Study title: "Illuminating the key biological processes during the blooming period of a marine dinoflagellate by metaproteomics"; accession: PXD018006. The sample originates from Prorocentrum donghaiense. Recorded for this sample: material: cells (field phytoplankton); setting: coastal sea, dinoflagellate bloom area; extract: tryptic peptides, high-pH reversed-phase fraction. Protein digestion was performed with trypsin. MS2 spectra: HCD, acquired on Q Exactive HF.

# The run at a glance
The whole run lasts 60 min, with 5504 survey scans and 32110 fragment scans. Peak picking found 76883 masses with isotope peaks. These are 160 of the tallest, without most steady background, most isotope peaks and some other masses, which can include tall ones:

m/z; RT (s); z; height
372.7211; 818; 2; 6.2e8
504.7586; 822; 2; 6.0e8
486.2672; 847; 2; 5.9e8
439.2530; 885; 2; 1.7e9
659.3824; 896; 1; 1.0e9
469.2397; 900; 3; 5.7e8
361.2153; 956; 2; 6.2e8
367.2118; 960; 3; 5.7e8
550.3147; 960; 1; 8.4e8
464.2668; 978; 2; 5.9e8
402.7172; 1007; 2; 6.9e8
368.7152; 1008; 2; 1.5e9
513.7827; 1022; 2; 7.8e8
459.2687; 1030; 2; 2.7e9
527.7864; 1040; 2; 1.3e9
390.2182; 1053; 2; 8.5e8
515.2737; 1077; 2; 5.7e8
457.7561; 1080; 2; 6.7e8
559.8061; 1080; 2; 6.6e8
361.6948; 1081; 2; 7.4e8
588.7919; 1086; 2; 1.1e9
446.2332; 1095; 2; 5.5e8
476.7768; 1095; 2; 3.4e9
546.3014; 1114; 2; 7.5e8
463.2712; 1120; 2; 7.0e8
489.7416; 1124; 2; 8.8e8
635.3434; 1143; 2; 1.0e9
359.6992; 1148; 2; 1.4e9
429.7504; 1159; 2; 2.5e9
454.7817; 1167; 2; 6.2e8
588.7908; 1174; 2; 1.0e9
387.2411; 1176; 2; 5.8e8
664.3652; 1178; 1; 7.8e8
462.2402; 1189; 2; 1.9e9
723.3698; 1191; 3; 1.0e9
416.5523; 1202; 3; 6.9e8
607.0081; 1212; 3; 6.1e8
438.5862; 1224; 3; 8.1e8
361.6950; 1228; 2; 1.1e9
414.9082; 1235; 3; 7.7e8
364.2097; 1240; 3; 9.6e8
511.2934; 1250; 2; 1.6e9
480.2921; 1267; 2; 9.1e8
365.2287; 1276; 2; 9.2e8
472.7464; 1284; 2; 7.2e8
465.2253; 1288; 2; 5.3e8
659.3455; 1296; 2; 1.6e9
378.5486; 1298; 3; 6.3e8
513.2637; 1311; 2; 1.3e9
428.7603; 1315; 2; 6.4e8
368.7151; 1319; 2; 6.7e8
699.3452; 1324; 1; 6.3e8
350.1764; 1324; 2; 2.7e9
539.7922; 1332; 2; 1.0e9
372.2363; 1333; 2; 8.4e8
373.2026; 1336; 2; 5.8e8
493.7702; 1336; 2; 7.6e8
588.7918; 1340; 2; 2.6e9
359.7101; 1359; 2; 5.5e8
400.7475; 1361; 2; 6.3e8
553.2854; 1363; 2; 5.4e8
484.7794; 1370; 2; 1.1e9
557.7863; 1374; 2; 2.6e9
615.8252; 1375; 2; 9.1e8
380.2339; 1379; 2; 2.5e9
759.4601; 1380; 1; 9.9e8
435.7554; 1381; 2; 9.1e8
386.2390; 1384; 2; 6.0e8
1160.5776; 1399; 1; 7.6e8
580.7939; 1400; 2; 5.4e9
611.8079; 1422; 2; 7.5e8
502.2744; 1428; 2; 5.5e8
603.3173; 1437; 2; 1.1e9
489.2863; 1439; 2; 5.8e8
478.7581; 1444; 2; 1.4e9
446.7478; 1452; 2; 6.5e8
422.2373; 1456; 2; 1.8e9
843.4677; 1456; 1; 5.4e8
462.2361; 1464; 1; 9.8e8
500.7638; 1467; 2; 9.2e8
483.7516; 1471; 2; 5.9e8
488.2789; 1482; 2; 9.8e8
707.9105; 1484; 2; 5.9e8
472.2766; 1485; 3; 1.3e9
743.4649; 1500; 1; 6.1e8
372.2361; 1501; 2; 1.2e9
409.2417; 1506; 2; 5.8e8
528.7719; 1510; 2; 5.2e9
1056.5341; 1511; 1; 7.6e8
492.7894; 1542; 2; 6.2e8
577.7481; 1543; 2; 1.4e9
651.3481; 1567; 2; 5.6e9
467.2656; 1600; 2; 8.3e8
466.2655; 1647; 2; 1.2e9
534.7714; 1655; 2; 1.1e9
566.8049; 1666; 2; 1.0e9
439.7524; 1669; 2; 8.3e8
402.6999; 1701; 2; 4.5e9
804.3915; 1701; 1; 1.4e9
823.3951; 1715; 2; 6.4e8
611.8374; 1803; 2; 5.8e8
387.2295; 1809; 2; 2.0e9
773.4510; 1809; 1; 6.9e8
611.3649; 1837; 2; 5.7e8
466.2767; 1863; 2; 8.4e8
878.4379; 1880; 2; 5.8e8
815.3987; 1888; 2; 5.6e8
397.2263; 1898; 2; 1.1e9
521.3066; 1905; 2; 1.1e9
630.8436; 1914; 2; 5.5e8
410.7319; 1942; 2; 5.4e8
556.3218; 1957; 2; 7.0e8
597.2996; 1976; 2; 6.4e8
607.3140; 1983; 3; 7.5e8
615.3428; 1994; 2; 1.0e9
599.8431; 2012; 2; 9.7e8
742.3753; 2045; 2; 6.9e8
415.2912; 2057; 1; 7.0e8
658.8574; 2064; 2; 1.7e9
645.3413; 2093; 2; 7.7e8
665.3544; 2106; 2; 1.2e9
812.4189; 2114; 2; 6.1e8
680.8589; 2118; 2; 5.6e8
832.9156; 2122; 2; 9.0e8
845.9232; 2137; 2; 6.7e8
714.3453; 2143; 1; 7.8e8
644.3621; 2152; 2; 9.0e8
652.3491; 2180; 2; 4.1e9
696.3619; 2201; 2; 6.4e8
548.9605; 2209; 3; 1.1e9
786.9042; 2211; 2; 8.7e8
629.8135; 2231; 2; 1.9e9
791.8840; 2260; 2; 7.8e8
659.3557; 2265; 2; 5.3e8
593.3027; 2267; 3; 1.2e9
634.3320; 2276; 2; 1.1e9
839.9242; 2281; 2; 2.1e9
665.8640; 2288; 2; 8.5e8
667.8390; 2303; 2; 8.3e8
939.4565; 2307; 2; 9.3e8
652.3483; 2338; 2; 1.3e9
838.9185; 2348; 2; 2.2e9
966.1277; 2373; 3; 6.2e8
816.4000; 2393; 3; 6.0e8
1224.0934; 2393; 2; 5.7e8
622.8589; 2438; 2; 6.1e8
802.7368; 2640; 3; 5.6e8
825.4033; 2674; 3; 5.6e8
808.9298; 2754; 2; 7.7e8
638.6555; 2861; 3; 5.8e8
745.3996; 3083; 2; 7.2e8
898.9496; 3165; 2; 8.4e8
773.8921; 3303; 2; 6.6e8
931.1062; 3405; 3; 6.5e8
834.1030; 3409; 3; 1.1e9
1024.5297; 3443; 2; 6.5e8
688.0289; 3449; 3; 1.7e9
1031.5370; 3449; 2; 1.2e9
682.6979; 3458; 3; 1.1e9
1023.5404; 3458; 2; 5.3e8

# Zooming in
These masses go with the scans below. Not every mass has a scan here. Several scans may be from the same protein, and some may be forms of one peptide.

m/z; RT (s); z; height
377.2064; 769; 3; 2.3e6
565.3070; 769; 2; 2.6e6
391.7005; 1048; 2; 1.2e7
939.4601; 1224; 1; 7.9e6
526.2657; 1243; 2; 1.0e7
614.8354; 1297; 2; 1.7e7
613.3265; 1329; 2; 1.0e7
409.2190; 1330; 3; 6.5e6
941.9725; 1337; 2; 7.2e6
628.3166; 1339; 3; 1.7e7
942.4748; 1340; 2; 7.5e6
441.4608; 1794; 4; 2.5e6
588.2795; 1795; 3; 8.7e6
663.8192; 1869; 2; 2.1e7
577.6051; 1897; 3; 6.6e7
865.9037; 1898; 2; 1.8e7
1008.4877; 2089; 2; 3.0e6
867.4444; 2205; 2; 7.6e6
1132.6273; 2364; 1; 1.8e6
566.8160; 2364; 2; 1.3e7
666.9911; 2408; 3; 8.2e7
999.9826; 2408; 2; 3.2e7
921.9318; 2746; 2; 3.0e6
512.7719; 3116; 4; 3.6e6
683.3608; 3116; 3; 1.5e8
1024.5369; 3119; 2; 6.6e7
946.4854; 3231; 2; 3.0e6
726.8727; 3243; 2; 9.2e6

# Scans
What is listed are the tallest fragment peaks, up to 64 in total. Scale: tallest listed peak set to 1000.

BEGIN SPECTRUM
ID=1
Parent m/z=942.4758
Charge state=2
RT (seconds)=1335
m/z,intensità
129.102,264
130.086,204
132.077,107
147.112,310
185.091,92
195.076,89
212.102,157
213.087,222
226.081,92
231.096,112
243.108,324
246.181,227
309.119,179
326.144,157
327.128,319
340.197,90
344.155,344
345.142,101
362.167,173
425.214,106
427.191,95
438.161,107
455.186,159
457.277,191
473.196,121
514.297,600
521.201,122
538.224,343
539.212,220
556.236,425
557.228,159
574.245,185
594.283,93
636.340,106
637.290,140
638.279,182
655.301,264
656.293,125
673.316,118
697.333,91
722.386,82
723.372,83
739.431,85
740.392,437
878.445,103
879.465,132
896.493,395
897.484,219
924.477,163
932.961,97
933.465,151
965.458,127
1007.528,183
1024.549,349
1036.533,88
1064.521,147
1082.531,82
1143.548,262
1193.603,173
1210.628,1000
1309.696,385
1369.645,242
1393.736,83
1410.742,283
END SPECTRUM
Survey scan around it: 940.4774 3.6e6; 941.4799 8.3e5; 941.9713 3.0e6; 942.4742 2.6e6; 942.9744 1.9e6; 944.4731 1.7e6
Peak identities:
147.112: y1
246.181: y2
457.277: y4
514.297: y5
740.392: y7
896.493: y8
1024.549: y9
1210.628: y10
1309.696: y11
1410.742: y12
231.096: b2
345.142: b3
473.196: b4
574.245: b5
673.316: b6
1143.548: b9
1369.645: b11
129.102: y1-H2O
130.086: y1-NH3
722.386: y7-H2O
723.372: y7-NH3
879.465: y8-NH3
1007.528: y9-NH3
1193.603: y10-NH3
213.087: b2-H2O
327.128: b3-H2O
455.186: b4-H2O
556.236: b5-H2O
655.301: b6-H2O
656.293: b6-NH3
932.961: p-H2O(2+)
933.465: p-NH3(2+)
212.102: internal PN
243.108: internal NQ
326.144: internal TNQ-H2O
344.155: internal TNQ
594.283: internal PEGPNV
First choice: ETNQTVWQRPEGPNVK selected as M+1
Confidence: very high

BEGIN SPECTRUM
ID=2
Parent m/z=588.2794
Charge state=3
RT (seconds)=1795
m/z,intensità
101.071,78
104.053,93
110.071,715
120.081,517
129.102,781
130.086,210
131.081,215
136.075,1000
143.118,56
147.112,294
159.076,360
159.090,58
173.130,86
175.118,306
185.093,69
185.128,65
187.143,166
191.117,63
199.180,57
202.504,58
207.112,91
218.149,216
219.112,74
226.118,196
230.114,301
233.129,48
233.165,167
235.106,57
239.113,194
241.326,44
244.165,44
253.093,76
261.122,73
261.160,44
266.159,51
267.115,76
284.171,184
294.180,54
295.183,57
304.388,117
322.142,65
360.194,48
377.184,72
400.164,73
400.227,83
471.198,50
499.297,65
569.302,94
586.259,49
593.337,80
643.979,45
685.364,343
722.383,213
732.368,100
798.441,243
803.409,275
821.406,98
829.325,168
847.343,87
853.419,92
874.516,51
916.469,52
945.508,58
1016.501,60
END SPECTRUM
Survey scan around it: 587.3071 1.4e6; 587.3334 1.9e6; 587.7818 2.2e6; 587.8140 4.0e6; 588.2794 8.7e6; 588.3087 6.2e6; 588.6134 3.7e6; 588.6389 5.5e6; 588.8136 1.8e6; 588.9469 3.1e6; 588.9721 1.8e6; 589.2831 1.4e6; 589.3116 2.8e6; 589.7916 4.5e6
Peak identities:
147.112: y1
284.171: y2
569.302: y5
732.368: y6
803.409: y7
253.093: b2
400.164: b3
471.198: b4
847.343: b8
129.102: y1-H2O
130.086: y1-NH3
266.159: y2-H2O
829.325: b8-H2O
104.053: immonium M
110.071: immonium H
120.081: immonium F
136.075: immonium Y
First choice: DHFASMGTIAYADVHK
Confidence: very high

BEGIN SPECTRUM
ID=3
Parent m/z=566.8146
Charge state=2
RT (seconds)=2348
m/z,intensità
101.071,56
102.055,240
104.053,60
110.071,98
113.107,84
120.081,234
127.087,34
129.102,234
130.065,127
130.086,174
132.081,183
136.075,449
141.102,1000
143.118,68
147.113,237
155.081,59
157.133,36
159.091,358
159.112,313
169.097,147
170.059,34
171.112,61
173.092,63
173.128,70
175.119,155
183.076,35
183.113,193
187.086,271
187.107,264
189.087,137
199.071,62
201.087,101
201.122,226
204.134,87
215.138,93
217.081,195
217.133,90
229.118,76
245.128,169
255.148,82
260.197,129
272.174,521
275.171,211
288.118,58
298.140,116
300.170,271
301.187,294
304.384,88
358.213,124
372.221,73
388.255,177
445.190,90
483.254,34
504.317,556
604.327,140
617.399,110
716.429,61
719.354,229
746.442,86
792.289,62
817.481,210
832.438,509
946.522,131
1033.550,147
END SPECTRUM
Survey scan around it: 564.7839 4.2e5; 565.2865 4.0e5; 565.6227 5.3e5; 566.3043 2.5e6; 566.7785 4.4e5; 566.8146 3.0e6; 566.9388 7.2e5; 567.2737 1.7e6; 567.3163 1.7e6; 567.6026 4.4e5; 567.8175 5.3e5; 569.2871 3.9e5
Peak identities:
147.113: y1
260.197: y2
504.317: y4
617.399: y5
746.442: y6
817.481: y7
946.522: y8
1033.550: y9
187.107: b2
129.102: y1-H2O
130.086: y1-NH3
169.097: b2-H2O
298.140: b3-H2O
159.112: a2
288.118: internal SEA
358.213: internal LPF
102.055: immonium E
120.081: immonium F
First choice: VSEAELPFLK
Confidence: very high

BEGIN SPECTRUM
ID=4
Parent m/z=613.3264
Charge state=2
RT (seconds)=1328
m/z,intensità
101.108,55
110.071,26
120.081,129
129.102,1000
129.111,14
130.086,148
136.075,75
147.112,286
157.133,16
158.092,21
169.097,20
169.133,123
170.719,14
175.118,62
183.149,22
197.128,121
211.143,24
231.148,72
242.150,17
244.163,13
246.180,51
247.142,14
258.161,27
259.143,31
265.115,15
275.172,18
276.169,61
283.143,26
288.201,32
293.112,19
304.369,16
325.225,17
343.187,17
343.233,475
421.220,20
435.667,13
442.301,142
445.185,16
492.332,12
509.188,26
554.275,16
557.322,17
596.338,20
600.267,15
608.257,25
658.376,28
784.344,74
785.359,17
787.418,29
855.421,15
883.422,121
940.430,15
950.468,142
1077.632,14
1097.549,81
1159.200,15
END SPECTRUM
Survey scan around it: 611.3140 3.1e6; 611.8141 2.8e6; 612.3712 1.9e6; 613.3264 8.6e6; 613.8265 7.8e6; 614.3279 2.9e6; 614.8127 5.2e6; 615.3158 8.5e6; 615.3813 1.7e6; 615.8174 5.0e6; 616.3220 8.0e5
Peak identities:
147.112: y1
246.180: y2
343.233: y3
442.301: y4
557.322: y5
658.376: y6
787.418: y7
1097.549: y9
276.169: b2
784.344: b6
883.422: b7
129.102: y1-H2O
130.086: y1-NH3
325.225: y3-H2O
258.161: b2-H2O
259.143: b2-NH3
421.220: b3-H2O
101.108: a1
855.421: a7
169.133: internal VP-CO
197.128: internal VP
265.115: internal YE-CO
293.112: internal YE
509.188: internal YETD
120.081: immonium F
136.075: immonium Y
First choice: KFYETDVPVK
Confidence: very high

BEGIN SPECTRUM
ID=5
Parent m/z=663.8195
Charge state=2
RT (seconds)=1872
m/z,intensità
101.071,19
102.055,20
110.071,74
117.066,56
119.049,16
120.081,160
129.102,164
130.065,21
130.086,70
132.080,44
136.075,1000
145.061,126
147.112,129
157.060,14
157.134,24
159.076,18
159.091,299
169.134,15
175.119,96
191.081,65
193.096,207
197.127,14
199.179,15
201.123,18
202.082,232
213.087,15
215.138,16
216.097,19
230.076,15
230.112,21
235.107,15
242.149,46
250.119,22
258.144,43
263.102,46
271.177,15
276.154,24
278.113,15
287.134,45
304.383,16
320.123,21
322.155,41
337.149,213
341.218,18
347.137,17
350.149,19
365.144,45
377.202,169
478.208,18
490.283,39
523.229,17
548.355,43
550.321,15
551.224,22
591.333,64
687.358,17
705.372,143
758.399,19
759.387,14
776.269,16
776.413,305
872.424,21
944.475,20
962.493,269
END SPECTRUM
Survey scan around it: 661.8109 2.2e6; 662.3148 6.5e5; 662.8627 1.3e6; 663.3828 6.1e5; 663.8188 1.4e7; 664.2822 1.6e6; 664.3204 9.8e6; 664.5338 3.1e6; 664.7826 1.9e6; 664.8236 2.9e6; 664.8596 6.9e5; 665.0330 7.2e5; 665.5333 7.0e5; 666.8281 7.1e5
Peak identities:
147.112: y1
276.154: y2
377.202: y3
490.283: y4
591.333: y5
705.372: y6
776.413: y7
962.493: y8
145.061: b2
202.082: b3
365.144: b4
551.224: b5
129.102: y1-H2O
130.086: y1-NH3
258.144: y2-H2O
687.358: y6-H2O
758.399: y7-H2O
759.387: y7-NH3
944.475: y8-H2O
347.137: b4-H2O
117.066: a2
337.149: a4
523.229: a5
197.127: internal TL-H2O
215.138: internal TL
216.097: internal NT
278.113: internal GGY
287.134: internal ANT
322.155: internal YW-CO
350.149: internal YW
478.208: internal GYWA
102.055: immonium E
136.075: immonium Y
159.091: immonium W
First choice: SGGYWANTLTEK
Confidence: very high

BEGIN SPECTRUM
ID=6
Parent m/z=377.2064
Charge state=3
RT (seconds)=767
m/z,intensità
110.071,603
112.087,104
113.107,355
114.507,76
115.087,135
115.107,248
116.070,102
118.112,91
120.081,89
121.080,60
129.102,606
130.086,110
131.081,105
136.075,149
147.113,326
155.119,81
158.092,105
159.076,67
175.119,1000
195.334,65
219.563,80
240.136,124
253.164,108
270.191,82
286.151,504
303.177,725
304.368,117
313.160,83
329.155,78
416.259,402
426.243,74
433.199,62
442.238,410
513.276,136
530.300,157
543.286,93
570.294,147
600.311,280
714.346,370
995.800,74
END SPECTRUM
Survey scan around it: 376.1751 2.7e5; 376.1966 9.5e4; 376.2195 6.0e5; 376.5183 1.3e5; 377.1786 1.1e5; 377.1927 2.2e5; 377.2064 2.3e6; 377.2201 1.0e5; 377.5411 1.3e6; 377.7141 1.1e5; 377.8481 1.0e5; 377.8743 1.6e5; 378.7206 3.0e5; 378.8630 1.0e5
Peak identities:
175.119: y1
303.177: y2
416.259: y3
530.300: y4
270.191: b2
442.238: b4
543.286: b5
600.311: b6
714.346: b7
158.092: y1-NH3
286.151: y2-NH3
513.276: y4-NH3
570.294: y5-NH3
253.164: b2-NH3
131.081: internal TG-CO
159.076: internal TG
329.155: internal RGD
112.087: immonium R-NH3
First choice: LRGDTGNIQR
Confidence: very high

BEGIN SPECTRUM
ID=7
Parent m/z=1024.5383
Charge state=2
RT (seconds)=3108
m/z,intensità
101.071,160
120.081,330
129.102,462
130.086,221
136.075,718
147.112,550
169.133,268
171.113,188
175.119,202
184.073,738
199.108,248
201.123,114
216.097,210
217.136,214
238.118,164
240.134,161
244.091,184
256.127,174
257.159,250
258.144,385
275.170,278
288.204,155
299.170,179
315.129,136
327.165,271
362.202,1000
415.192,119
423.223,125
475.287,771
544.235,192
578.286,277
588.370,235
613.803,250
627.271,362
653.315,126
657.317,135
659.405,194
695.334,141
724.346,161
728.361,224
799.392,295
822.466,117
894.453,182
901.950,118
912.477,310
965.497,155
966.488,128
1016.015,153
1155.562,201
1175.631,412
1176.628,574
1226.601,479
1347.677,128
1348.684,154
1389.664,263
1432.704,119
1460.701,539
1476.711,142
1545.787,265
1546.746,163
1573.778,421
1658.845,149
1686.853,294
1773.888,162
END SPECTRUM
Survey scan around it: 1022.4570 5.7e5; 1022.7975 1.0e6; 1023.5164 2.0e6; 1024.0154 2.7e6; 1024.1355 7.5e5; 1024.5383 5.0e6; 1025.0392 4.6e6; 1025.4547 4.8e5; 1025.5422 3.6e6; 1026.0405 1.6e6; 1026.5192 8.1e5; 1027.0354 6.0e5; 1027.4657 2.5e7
Peak identities:
147.112: y1
275.170: y2
362.202: y3
475.287: y4
588.370: y5
659.405: y6
822.466: y7
415.192: b3
544.235: b4
657.317: b5
728.361: b6
799.392: b7
912.477: b8
1155.562: b10
578.286: b10(2+)
1226.601: b11
613.803: b11(2+)
1389.664: b12
695.334: b12(2+)
1460.701: b13
1573.778: b14
1686.853: b15
1773.888: b16
129.102: y1-H2O
130.086: y1-NH3
257.159: y2-H2O
258.144: y2-NH3
1432.704: a13
1545.787: a14
1016.015: p-NH3(2+)
201.123: internal LS
216.097: internal SQ
244.091: internal NE
299.170: internal ALN
315.129: internal NEA
101.071: immonium Q
136.075: immonium Y
First choice: REEELAALNEAYAILSQK
Confidence: very high

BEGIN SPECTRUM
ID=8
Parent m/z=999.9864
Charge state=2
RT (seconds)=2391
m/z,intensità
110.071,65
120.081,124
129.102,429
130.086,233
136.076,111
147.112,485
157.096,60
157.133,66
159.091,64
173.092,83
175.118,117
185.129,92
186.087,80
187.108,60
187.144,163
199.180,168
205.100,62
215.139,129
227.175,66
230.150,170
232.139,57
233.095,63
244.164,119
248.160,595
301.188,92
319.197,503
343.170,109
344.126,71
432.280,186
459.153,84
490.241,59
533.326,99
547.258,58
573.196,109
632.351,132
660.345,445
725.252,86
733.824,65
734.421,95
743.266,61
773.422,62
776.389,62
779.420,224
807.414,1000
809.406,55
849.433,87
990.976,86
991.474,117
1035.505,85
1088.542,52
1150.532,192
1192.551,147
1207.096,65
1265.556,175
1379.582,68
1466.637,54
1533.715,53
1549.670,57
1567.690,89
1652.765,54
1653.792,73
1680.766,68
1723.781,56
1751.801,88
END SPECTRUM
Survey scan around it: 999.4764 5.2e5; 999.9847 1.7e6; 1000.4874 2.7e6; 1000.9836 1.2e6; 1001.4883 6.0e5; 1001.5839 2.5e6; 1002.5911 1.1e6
Peak identities:
147.112: y1
248.160: y2
319.197: y3
432.280: y4
533.326: y5
849.433: y8
1192.551: y11
343.170: b3
490.241: b4
547.258: b5
660.345: b6
807.414: b7
1035.505: b9
1150.532: b10
1265.556: b11
1466.637: b13
733.824: b13(2+)
1567.690: b14
1680.766: b15
1751.801: b16
129.102: y1-H2O
130.086: y1-NH3
230.150: y2-H2O
301.188: y3-H2O
1549.670: b14-H2O
632.351: a6
779.420: a7
1652.765: a15
990.976: p-H2O(2+)
991.474: p-NH3(2+)
157.133: internal LA-CO
173.092: internal AT
185.129: internal LA
187.144: internal TL-CO
215.139: internal TL
344.126: internal PMD
459.153: internal PMDD
573.196: internal PMDDN
120.081: immonium F
First choice: RGEFGIFPMDDNSTLATK
Confidence: very high

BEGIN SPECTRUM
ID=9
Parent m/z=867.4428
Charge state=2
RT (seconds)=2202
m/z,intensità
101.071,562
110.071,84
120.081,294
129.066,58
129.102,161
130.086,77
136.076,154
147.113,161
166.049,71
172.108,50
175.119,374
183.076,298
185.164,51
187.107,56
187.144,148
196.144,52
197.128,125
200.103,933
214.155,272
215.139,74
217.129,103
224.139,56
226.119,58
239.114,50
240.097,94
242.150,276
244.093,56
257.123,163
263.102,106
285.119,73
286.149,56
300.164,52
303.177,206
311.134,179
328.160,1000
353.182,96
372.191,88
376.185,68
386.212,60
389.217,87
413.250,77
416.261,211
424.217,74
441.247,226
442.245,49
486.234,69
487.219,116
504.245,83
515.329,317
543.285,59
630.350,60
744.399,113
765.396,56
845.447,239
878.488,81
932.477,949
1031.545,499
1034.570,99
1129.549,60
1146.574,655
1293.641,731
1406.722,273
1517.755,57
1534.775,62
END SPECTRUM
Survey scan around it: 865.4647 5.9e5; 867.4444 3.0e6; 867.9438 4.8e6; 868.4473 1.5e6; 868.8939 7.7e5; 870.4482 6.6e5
Peak identities: nothing assigned
First choice: no confident match

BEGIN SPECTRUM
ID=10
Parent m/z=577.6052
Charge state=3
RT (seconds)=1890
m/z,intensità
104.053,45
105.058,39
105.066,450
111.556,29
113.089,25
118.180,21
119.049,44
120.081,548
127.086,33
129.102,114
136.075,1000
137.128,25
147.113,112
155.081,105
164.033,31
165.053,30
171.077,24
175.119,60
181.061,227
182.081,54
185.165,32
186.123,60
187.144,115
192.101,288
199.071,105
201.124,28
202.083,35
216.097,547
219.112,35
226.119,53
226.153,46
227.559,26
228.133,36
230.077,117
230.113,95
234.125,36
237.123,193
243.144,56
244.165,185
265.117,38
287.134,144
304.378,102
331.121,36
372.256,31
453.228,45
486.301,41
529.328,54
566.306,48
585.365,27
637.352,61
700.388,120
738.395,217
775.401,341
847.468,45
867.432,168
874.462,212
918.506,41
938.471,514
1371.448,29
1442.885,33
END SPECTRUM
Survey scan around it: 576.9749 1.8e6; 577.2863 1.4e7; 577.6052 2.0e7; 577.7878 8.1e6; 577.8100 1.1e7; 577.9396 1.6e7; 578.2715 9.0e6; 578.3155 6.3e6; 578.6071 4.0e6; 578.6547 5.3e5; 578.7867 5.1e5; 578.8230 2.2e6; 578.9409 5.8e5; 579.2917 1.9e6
Peak identities:
147.113: y1
244.165: y2
372.256: y3
486.301: y4
585.365: y5
700.388: y6
847.468: y7
918.506: y8
265.117: b2
129.102: y1-H2O
226.153: y2-H2O
237.123: a2
331.121: internal TDN
120.081: immonium F
136.075: immonium Y
First choice: YTDNFGDAFDVNKPK
Confidence: very high

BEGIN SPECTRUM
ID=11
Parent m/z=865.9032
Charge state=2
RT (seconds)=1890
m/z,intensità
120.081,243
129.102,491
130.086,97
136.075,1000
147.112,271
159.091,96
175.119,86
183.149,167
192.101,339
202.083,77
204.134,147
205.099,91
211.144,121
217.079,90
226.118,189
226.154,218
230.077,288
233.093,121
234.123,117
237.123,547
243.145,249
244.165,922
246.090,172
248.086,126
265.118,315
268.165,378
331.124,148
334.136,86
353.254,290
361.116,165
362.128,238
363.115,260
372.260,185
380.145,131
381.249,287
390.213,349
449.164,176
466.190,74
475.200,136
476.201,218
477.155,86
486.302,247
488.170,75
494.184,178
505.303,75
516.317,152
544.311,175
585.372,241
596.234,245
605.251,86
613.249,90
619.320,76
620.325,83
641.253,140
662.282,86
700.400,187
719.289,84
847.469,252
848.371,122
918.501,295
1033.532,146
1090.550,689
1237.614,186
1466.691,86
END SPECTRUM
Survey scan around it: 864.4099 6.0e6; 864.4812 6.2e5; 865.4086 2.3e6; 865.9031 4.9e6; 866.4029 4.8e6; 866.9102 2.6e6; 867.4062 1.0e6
Same neutral mass as scan 10, at another charge and at about the same time. The peaks in common include scan 10's y1, y2, y3, y4, y5, y6, y7 and y8.
Peak identities:
147.112: y1
244.165: y2
372.260: y3
486.302: y4
585.372: y5
700.400: y6
847.469: y7
918.501: y8
1033.532: y9
1090.550: y10
1237.614: y11
1466.691: y13
265.118: b2
380.145: b3
494.184: b4
641.253: b5
129.102: y1-H2O
130.086: y1-NH3
226.154: y2-H2O
477.155: b4-NH3
237.123: a2
466.190: a4
202.083: internal DN-CO
217.079: internal TD
230.077: internal DN
243.145: internal NK
331.124: internal TDN
449.164: internal DAFD
120.081: immonium F
136.075: immonium Y
First choice: YTDNFGDAFDVNKPK
Confidence: very high

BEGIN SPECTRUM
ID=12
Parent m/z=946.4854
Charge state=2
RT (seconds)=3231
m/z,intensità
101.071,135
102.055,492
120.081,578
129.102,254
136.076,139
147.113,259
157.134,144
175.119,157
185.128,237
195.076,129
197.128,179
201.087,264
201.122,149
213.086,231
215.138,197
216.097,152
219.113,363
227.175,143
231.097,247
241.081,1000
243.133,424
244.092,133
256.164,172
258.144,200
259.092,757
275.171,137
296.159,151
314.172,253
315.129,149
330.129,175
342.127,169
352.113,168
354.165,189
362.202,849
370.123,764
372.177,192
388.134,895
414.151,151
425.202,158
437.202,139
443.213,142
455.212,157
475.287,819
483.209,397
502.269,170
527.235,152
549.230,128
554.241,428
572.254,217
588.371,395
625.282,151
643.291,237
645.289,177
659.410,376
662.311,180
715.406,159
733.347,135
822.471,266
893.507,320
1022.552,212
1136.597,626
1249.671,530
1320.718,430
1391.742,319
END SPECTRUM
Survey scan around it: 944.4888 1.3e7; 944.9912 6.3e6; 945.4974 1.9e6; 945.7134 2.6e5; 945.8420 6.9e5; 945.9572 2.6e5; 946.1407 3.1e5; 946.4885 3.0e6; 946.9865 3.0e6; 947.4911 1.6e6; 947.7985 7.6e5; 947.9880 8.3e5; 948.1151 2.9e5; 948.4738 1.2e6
Relative to scan 7, this peptide measures about 156.11 Da lighter. Recurring here: scan 7's y1, y2, y3, y4, y5, y6 and y7. Moved by the same mass: scan 7's b3 to 259.092 (b2 here), b4 to 388.134 (b3 here), b6 to 572.254 (b5 here), b7 to 643.291 (b6 here).
Peak identities:
147.113: y1
275.171: y2
362.202: y3
475.287: y4
588.371: y5
659.410: y6
822.471: y7
893.507: y8
1022.552: y9
1136.597: y10
1249.671: y11
1320.718: y12
1391.742: y13
259.092: b2
388.134: b3
572.254: b5
643.291: b6
129.102: y1-H2O
258.144: y2-NH3
241.081: b2-H2O
370.123: b3-H2O
483.209: b4-H2O
554.241: b5-H2O
625.282: b6-H2O
102.055: a1
231.097: a2
157.134: internal LA-CO
185.128: internal LA
201.087: internal EA
201.122: internal LS
215.138: internal EL-CO
216.097: internal SQ
227.175: internal IL
243.133: internal EL
244.092: internal NE
256.164: internal LAA
296.159: internal ELA-H2O
314.172: internal ELA
315.129: internal NEA
354.165: internal EEL-H2O
372.177: internal EEL
443.213: internal EELA
101.071: immonium Q
136.076: immonium Y
First choice: EEELAALNEAYAILSQK
Confidence: very high

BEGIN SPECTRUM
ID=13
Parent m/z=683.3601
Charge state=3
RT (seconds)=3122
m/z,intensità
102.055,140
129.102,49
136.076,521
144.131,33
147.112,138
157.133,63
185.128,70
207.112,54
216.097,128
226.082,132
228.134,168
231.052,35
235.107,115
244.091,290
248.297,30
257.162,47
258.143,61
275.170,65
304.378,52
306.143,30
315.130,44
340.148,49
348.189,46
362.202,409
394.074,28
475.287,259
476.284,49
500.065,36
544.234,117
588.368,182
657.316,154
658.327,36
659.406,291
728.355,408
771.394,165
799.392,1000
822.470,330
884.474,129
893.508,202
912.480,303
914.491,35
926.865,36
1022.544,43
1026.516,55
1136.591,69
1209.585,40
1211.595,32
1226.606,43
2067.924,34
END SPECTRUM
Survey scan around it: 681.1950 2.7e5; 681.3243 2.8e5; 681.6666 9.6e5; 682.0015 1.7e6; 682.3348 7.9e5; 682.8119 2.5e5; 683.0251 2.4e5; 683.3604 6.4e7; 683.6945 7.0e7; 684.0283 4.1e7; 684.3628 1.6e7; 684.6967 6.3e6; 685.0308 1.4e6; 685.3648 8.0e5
The same neutral mass as scan 7, at another charge and at about the same time. The peaks in common include scan 7's b11, y1, y2, y3, y4, y5, y6 and y7.
Peak identities:
147.112: y1
275.170: y2
362.202: y3
475.287: y4
588.368: y5
659.406: y6
822.470: y7
893.508: y8
1022.544: y9
1136.591: y10
544.234: b4
657.316: b5
728.355: b6
799.392: b7
912.480: b8
1026.516: b9
1226.606: b11
129.102: y1-H2O
257.162: y2-H2O
258.143: y2-NH3
771.394: a7
157.133: internal LA-CO
185.128: internal LA
207.112: internal AY-CO
216.097: internal SQ
226.082: internal NE-H2O
228.134: internal LN
235.107: internal AY
244.091: internal NE
306.143: internal AYA
315.130: internal NEA
348.189: internal YAI
102.055: immonium E
136.076: immonium Y
First choice: REEELAALNEAYAILSQK
Confidence: very high

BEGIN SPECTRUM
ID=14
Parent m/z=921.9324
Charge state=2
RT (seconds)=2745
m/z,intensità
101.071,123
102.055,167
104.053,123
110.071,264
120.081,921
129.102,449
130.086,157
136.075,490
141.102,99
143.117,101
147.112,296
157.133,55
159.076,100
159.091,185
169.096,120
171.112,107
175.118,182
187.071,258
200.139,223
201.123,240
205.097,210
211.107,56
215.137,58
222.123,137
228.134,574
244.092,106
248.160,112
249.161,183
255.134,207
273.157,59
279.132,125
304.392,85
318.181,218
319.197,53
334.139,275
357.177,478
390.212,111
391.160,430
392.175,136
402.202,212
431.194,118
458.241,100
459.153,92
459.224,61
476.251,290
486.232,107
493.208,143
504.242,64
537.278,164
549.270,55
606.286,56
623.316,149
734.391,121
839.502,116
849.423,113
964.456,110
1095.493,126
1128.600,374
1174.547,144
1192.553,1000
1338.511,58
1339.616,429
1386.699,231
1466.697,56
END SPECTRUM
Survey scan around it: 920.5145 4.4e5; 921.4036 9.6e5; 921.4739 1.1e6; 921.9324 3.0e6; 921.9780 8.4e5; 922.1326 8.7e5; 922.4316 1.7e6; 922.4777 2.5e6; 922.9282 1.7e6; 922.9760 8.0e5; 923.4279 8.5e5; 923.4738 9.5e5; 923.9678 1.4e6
Against scan 8, this peptide measures about 156.11 Da lighter. Recurring here: that scan's y1, y2, y3, y8 and y11. Moved by the same mass: scan 8's b4 to 334.139 (b3 here), b5 to 391.160 (b4 here), b6 to 504.242 (b5 here).
Peak identities:
147.112: y1
248.160: y2
319.197: y3
849.423: y8
964.456: y9
1095.493: y10
1192.553: y11
1339.616: y12
187.071: b2
334.139: b3
391.160: b4
504.242: b5
129.102: y1-H2O
130.086: y1-NH3
1174.547: y11-H2O
486.232: b5-H2O
159.076: a2
476.251: a5
318.181: internal FGI
459.153: internal PMDD
102.055: immonium E
104.053: immonium M
120.081: immonium F
First choice: GEFGIFPMDDNSTLATK
Confidence: very high

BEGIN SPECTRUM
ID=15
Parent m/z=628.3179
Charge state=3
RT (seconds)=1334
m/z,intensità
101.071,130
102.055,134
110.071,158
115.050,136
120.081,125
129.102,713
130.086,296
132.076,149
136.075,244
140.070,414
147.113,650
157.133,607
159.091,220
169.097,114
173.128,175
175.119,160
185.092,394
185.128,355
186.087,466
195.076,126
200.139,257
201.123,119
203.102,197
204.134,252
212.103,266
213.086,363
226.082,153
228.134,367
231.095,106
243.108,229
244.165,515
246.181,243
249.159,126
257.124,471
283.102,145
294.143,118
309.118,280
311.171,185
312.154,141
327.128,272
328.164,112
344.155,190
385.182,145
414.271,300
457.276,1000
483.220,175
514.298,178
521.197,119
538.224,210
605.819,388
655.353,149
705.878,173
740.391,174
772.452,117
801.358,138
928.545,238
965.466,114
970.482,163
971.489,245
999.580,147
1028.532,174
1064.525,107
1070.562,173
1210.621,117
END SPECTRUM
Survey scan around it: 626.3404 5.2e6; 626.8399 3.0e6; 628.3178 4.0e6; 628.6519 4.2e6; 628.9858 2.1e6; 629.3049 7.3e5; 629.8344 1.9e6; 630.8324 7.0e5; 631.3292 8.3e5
Peak identities:
147.113: y1
246.181: y2
457.276: y4
514.298: y5
740.391: y7
1210.621: y10
605.819: y10(2+)
655.353: y11(2+)
705.878: y12(2+)
231.095: b2
129.102: y1-H2O
130.086: y1-NH3
213.086: b2-H2O
327.128: b3-H2O
102.055: a1
203.102: a2
311.171: internal PNV
344.155: internal TNQ
101.071: immonium Q
159.091: immonium W
First choice: ETNQTVWQRPEGPNVK
Confidence: very high

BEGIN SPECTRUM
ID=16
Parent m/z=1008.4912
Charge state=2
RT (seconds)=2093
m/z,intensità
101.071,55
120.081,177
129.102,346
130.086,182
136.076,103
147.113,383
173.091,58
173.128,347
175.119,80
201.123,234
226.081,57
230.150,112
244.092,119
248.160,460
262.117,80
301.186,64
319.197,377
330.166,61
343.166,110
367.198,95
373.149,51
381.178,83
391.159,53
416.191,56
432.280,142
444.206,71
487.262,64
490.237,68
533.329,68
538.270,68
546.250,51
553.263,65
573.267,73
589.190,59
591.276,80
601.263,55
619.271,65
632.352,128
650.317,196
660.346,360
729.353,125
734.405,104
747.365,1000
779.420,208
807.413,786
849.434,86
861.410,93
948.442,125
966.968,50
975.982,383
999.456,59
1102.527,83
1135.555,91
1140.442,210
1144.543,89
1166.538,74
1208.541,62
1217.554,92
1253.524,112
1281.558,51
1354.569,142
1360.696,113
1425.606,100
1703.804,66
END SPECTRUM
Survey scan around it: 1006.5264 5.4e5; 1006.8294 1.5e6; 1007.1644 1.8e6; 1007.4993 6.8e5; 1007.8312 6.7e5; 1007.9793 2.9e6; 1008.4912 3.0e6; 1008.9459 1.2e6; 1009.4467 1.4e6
Peak identities:
147.113: y1
248.160: y2
319.197: y3
432.280: y4
533.329: y5
734.405: y7
849.434: y8
1208.541: y11
343.166: b3
490.237: b4
660.346: b6
807.413: b7
1166.538: b10
1281.558: b11
129.102: y1-H2O
130.086: y1-NH3
230.150: y2-H2O
301.186: y3-H2O
1144.543: y11-CH4SO
1102.527: b10-CH4SO
1217.554: b11-CH4SO
1703.804: b16-CH4SO
632.352: a6
779.420: a7
975.982: p-CH4SO(2+)
999.456: p-NH3(2+)
391.159: internal GEFG
589.190: internal PM(ox)DDN
120.081: immonium F
First choice: RGEFGIFPM(ox)DDNSTLATK selected as M+1
Confidence: high
Competing matches: RGEFGIFP(ox)MDDNSTLATK selected as M+1 (very low)
The site of the modification is ambiguous.

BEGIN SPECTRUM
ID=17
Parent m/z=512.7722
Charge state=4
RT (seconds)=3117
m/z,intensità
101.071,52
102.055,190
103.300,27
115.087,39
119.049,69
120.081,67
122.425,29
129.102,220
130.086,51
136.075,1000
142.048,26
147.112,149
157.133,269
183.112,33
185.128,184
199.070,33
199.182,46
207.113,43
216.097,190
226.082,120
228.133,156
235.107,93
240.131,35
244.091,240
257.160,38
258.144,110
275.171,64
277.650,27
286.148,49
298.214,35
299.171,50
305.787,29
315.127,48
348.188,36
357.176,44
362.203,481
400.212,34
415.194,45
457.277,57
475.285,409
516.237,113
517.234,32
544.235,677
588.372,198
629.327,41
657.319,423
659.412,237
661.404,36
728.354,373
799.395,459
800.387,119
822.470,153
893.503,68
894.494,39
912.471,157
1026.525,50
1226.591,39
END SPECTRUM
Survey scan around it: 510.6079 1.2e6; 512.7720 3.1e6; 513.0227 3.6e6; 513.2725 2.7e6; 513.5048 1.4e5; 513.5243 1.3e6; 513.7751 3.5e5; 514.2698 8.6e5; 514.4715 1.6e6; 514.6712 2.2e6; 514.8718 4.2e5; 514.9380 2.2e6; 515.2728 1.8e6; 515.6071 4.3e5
The same neutral mass as scan 13, in a different charge state and at about the same time. Recurring here: that scan's y1, y2, y3, y4, y5, y6, y7 and y8.
Peak identities:
147.112: y1
275.171: y2
362.203: y3
475.285: y4
588.372: y5
659.412: y6
822.470: y7
893.503: y8
286.148: b2
415.194: b3
544.235: b4
657.319: b5
728.354: b6
799.395: b7
912.471: b8
1026.525: b9
1226.591: b11
129.102: y1-H2O
130.086: y1-NH3
257.160: y2-H2O
258.144: y2-NH3
457.277: y4-H2O
516.237: a4
629.327: a5
157.133: internal LA-CO
185.128: internal LA
207.113: internal AY-CO
216.097: internal SQ
226.082: internal NE-H2O
228.133: internal LN
235.107: internal AY
244.091: internal NE
298.214: internal AIL
299.171: internal ALN
315.127: internal NEA
348.188: internal YAI
357.176: internal LNE
101.071: immonium Q
102.055: immonium E
136.075: immonium Y
First choice: REEELAALNEAYAILSQK
Confidence: very high

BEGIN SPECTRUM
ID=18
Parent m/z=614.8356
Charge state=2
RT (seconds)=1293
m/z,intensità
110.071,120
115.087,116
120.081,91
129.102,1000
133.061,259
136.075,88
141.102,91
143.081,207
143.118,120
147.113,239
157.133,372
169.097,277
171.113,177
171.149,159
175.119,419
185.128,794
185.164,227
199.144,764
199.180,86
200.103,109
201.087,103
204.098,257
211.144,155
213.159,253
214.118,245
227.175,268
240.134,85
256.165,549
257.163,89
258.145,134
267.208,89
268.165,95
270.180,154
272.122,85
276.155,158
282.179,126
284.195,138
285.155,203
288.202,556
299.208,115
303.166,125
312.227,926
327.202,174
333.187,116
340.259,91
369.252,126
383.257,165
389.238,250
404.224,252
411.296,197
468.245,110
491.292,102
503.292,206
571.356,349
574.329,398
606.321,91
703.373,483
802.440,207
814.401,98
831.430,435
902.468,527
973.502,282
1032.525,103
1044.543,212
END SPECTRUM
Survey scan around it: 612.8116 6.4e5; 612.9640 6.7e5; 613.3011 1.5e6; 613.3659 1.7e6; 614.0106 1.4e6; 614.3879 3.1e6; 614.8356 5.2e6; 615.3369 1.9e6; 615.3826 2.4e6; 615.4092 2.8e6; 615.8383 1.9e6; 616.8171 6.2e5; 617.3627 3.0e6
Peak identities:
175.119: y1
333.187: y3
404.224: y4
503.292: y5
574.329: y6
703.373: y7
831.430: y8
902.468: y9
973.502: y10
1044.543: y11
185.128: b2
256.165: b3
327.202: b4
814.401: y8-NH3
157.133: a2
299.208: a4
606.321: p-NH3(2+)
214.118: internal AAA
240.134: internal VAS-H2O
258.145: internal VAS
285.155: internal AAAA
First choice: LAAAAQEAVASAR
Confidence: very high

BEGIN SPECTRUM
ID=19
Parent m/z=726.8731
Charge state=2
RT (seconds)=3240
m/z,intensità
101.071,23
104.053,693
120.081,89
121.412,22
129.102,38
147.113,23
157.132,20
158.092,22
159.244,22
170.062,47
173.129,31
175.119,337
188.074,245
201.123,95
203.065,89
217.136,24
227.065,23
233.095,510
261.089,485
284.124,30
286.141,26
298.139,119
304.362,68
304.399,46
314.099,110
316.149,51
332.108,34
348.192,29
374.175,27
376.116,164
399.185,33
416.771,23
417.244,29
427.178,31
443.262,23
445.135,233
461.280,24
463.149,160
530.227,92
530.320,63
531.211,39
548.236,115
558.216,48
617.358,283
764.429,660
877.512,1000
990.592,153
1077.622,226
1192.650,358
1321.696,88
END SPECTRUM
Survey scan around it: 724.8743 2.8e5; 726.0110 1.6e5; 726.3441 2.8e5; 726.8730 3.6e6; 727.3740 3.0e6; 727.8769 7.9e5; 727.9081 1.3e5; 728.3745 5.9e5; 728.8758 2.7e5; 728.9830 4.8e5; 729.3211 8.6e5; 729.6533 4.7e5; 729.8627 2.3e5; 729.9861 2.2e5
Peak identities:
175.119: y1
417.244: y3
617.358: y5
764.429: y6
877.512: y7
990.592: y8
1077.622: y9
1192.650: y10
1321.696: y11
261.089: b2
376.116: b3
463.149: b4
158.092: y1-NH3
445.135: b4-H2O
558.216: b5-H2O
233.095: a2
173.129: internal SI-CO
201.123: internal SI
203.065: internal DS
298.139: internal DSI-H2O
314.099: internal EDS-H2O
316.149: internal DSI
332.108: internal EDS
348.192: internal IFS
104.053: immonium M
120.081: immonium F
First choice: MEDSIIFSLIER
Confidence: very high

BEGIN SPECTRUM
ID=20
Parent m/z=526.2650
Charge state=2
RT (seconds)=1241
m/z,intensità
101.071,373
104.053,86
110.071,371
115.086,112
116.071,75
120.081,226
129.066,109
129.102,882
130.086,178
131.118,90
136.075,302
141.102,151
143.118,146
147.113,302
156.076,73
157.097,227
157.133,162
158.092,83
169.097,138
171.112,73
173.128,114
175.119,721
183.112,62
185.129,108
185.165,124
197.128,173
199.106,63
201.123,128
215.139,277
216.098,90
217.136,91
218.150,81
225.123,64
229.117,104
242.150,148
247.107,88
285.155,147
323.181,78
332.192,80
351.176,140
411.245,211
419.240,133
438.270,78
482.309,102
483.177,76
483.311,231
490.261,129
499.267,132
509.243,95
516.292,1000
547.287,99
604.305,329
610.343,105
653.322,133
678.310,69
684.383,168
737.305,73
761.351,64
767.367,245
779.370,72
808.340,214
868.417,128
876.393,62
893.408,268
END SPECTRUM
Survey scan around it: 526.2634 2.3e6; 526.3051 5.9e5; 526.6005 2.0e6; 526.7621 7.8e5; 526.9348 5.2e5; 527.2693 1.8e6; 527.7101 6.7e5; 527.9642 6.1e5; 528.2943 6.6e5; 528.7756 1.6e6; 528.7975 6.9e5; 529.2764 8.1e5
Peak identities:
147.113: y1
218.150: y2
332.192: y3
490.261: y5
547.287: y6
604.305: y7
767.367: y8
157.097: b1
285.155: b2
130.086: y1-NH3
201.123: y2-NH3
129.102: a1
216.098: internal GSA
101.071: immonium Q
136.075: immonium Y
First choice: (carb)-IQYGGSANAK
Confidence: high

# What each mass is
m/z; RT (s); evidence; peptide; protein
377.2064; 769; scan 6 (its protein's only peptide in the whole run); LRGDTGNIQR; Phospholipid scramblase (A0ABN9SBJ3) (rests on one peptide)
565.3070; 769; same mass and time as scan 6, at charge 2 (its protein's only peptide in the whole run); LRGDTGNIQR; Phospholipid scramblase (A0ABN9SBJ3) (rests on one peptide)
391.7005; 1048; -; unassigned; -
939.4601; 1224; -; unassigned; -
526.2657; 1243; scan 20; (carb)-IQYGGSANAK; Triosephosphate isomerase (A0ABN9UF40)
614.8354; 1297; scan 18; LAAAAQEAVASAR; EF-hand domain-containing protein (A0ABN9RT16)
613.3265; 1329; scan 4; KFYETDVPVK; VDE lipocalin domain-containing protein (A0ABN9T5C2)
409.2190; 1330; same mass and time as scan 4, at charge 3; KFYETDVPVK; VDE lipocalin domain-containing protein (A0ABN9T5C2)
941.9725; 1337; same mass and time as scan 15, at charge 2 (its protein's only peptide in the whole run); ETNQTVWQRPEGPNVK; WW domain-containing protein (A0ABN9Q7P7) (rests on one peptide)
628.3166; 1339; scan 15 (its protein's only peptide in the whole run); ETNQTVWQRPEGPNVK; WW domain-containing protein (A0ABN9Q7P7) (rests on one peptide)
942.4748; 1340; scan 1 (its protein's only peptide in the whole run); ETNQTVWQRPEGPNVK selected as M+1; WW domain-containing protein (A0ABN9Q7P7) (rests on one peptide)
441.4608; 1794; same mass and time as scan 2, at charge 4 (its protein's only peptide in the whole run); DHFASMGTIAYADVHK; RRM domain-containing protein (A0ABN9SPA7) (rests on one peptide)
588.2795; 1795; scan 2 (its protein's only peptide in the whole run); DHFASMGTIAYADVHK; RRM domain-containing protein (A0ABN9SPA7) (rests on one peptide)
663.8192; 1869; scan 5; SGGYWANTLTEK; VDE lipocalin domain-containing protein (A0ABN9T5C2)
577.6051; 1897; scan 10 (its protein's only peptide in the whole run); YTDNFGDAFDVNKPK; Uncharacterized protein (A0ABN9T2F6) (rests on one peptide)
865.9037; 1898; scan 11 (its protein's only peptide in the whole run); YTDNFGDAFDVNKPK; Uncharacterized protein (A0ABN9T2F6) (rests on one peptide)
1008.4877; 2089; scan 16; RGEFGIFPM(ox)DDNSTLATK selected as M+1 (site uncertain); Triosephosphate isomerase (A0ABN9UF40)
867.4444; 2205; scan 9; unassigned; -
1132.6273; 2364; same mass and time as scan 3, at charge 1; VSEAELPFLK; EF-hand domain-containing protein (A0ABN9RT16)
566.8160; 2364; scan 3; VSEAELPFLK; EF-hand domain-containing protein (A0ABN9RT16)
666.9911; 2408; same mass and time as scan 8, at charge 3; RGEFGIFPMDDNSTLATK; Triosephosphate isomerase (A0ABN9UF40)
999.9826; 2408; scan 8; RGEFGIFPMDDNSTLATK; Triosephosphate isomerase (A0ABN9UF40)
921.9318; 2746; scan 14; GEFGIFPMDDNSTLATK; Triosephosphate isomerase (A0ABN9UF40)
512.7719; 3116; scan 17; REEELAALNEAYAILSQK; Uncharacterized protein (A0ABN9QC43)
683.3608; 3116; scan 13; REEELAALNEAYAILSQK; Uncharacterized protein (A0ABN9QC43)
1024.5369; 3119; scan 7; REEELAALNEAYAILSQK; Uncharacterized protein (A0ABN9QC43)
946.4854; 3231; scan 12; EEELAALNEAYAILSQK; Uncharacterized protein (A0ABN9QC43)
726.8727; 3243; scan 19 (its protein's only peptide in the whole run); MEDSIIFSLIER; chorismate mutase (A0ABN9WEB3) (rests on one peptide)

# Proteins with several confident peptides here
- Scans 3 and 18: 2 peptides of EF-hand domain-containing protein (PCOR1329_LOCUS23331, A0ABN9RT16, Prorocentrum cordatum). These scans cover residues 839-848 and 1392-1404 of its 2028 residues.
- Scans 4 and 5: 2 peptides of VDE lipocalin domain-containing protein (PCOR1329_LOCUS35708, A0ABN9T5C2, Prorocentrum cordatum). These scans cover residues 319-328 and 383-394 of its 530 residues.
- Scans 7, 12, 13 and 17: 2 peptides of Uncharacterized protein (PCOR1329_LOCUS10632, A0ABN9QC43, Prorocentrum cordatum). These scans cover residues 150-167 of its 170 residues.
- Scans 8, 14, 16 and 20: 3 peptides of Triosephosphate isomerase (PCOR1329_LOCUS47733, A0ABN9UF40, Prorocentrum cordatum). These scans cover residues 98-115 and 210-219 of its 257 residues.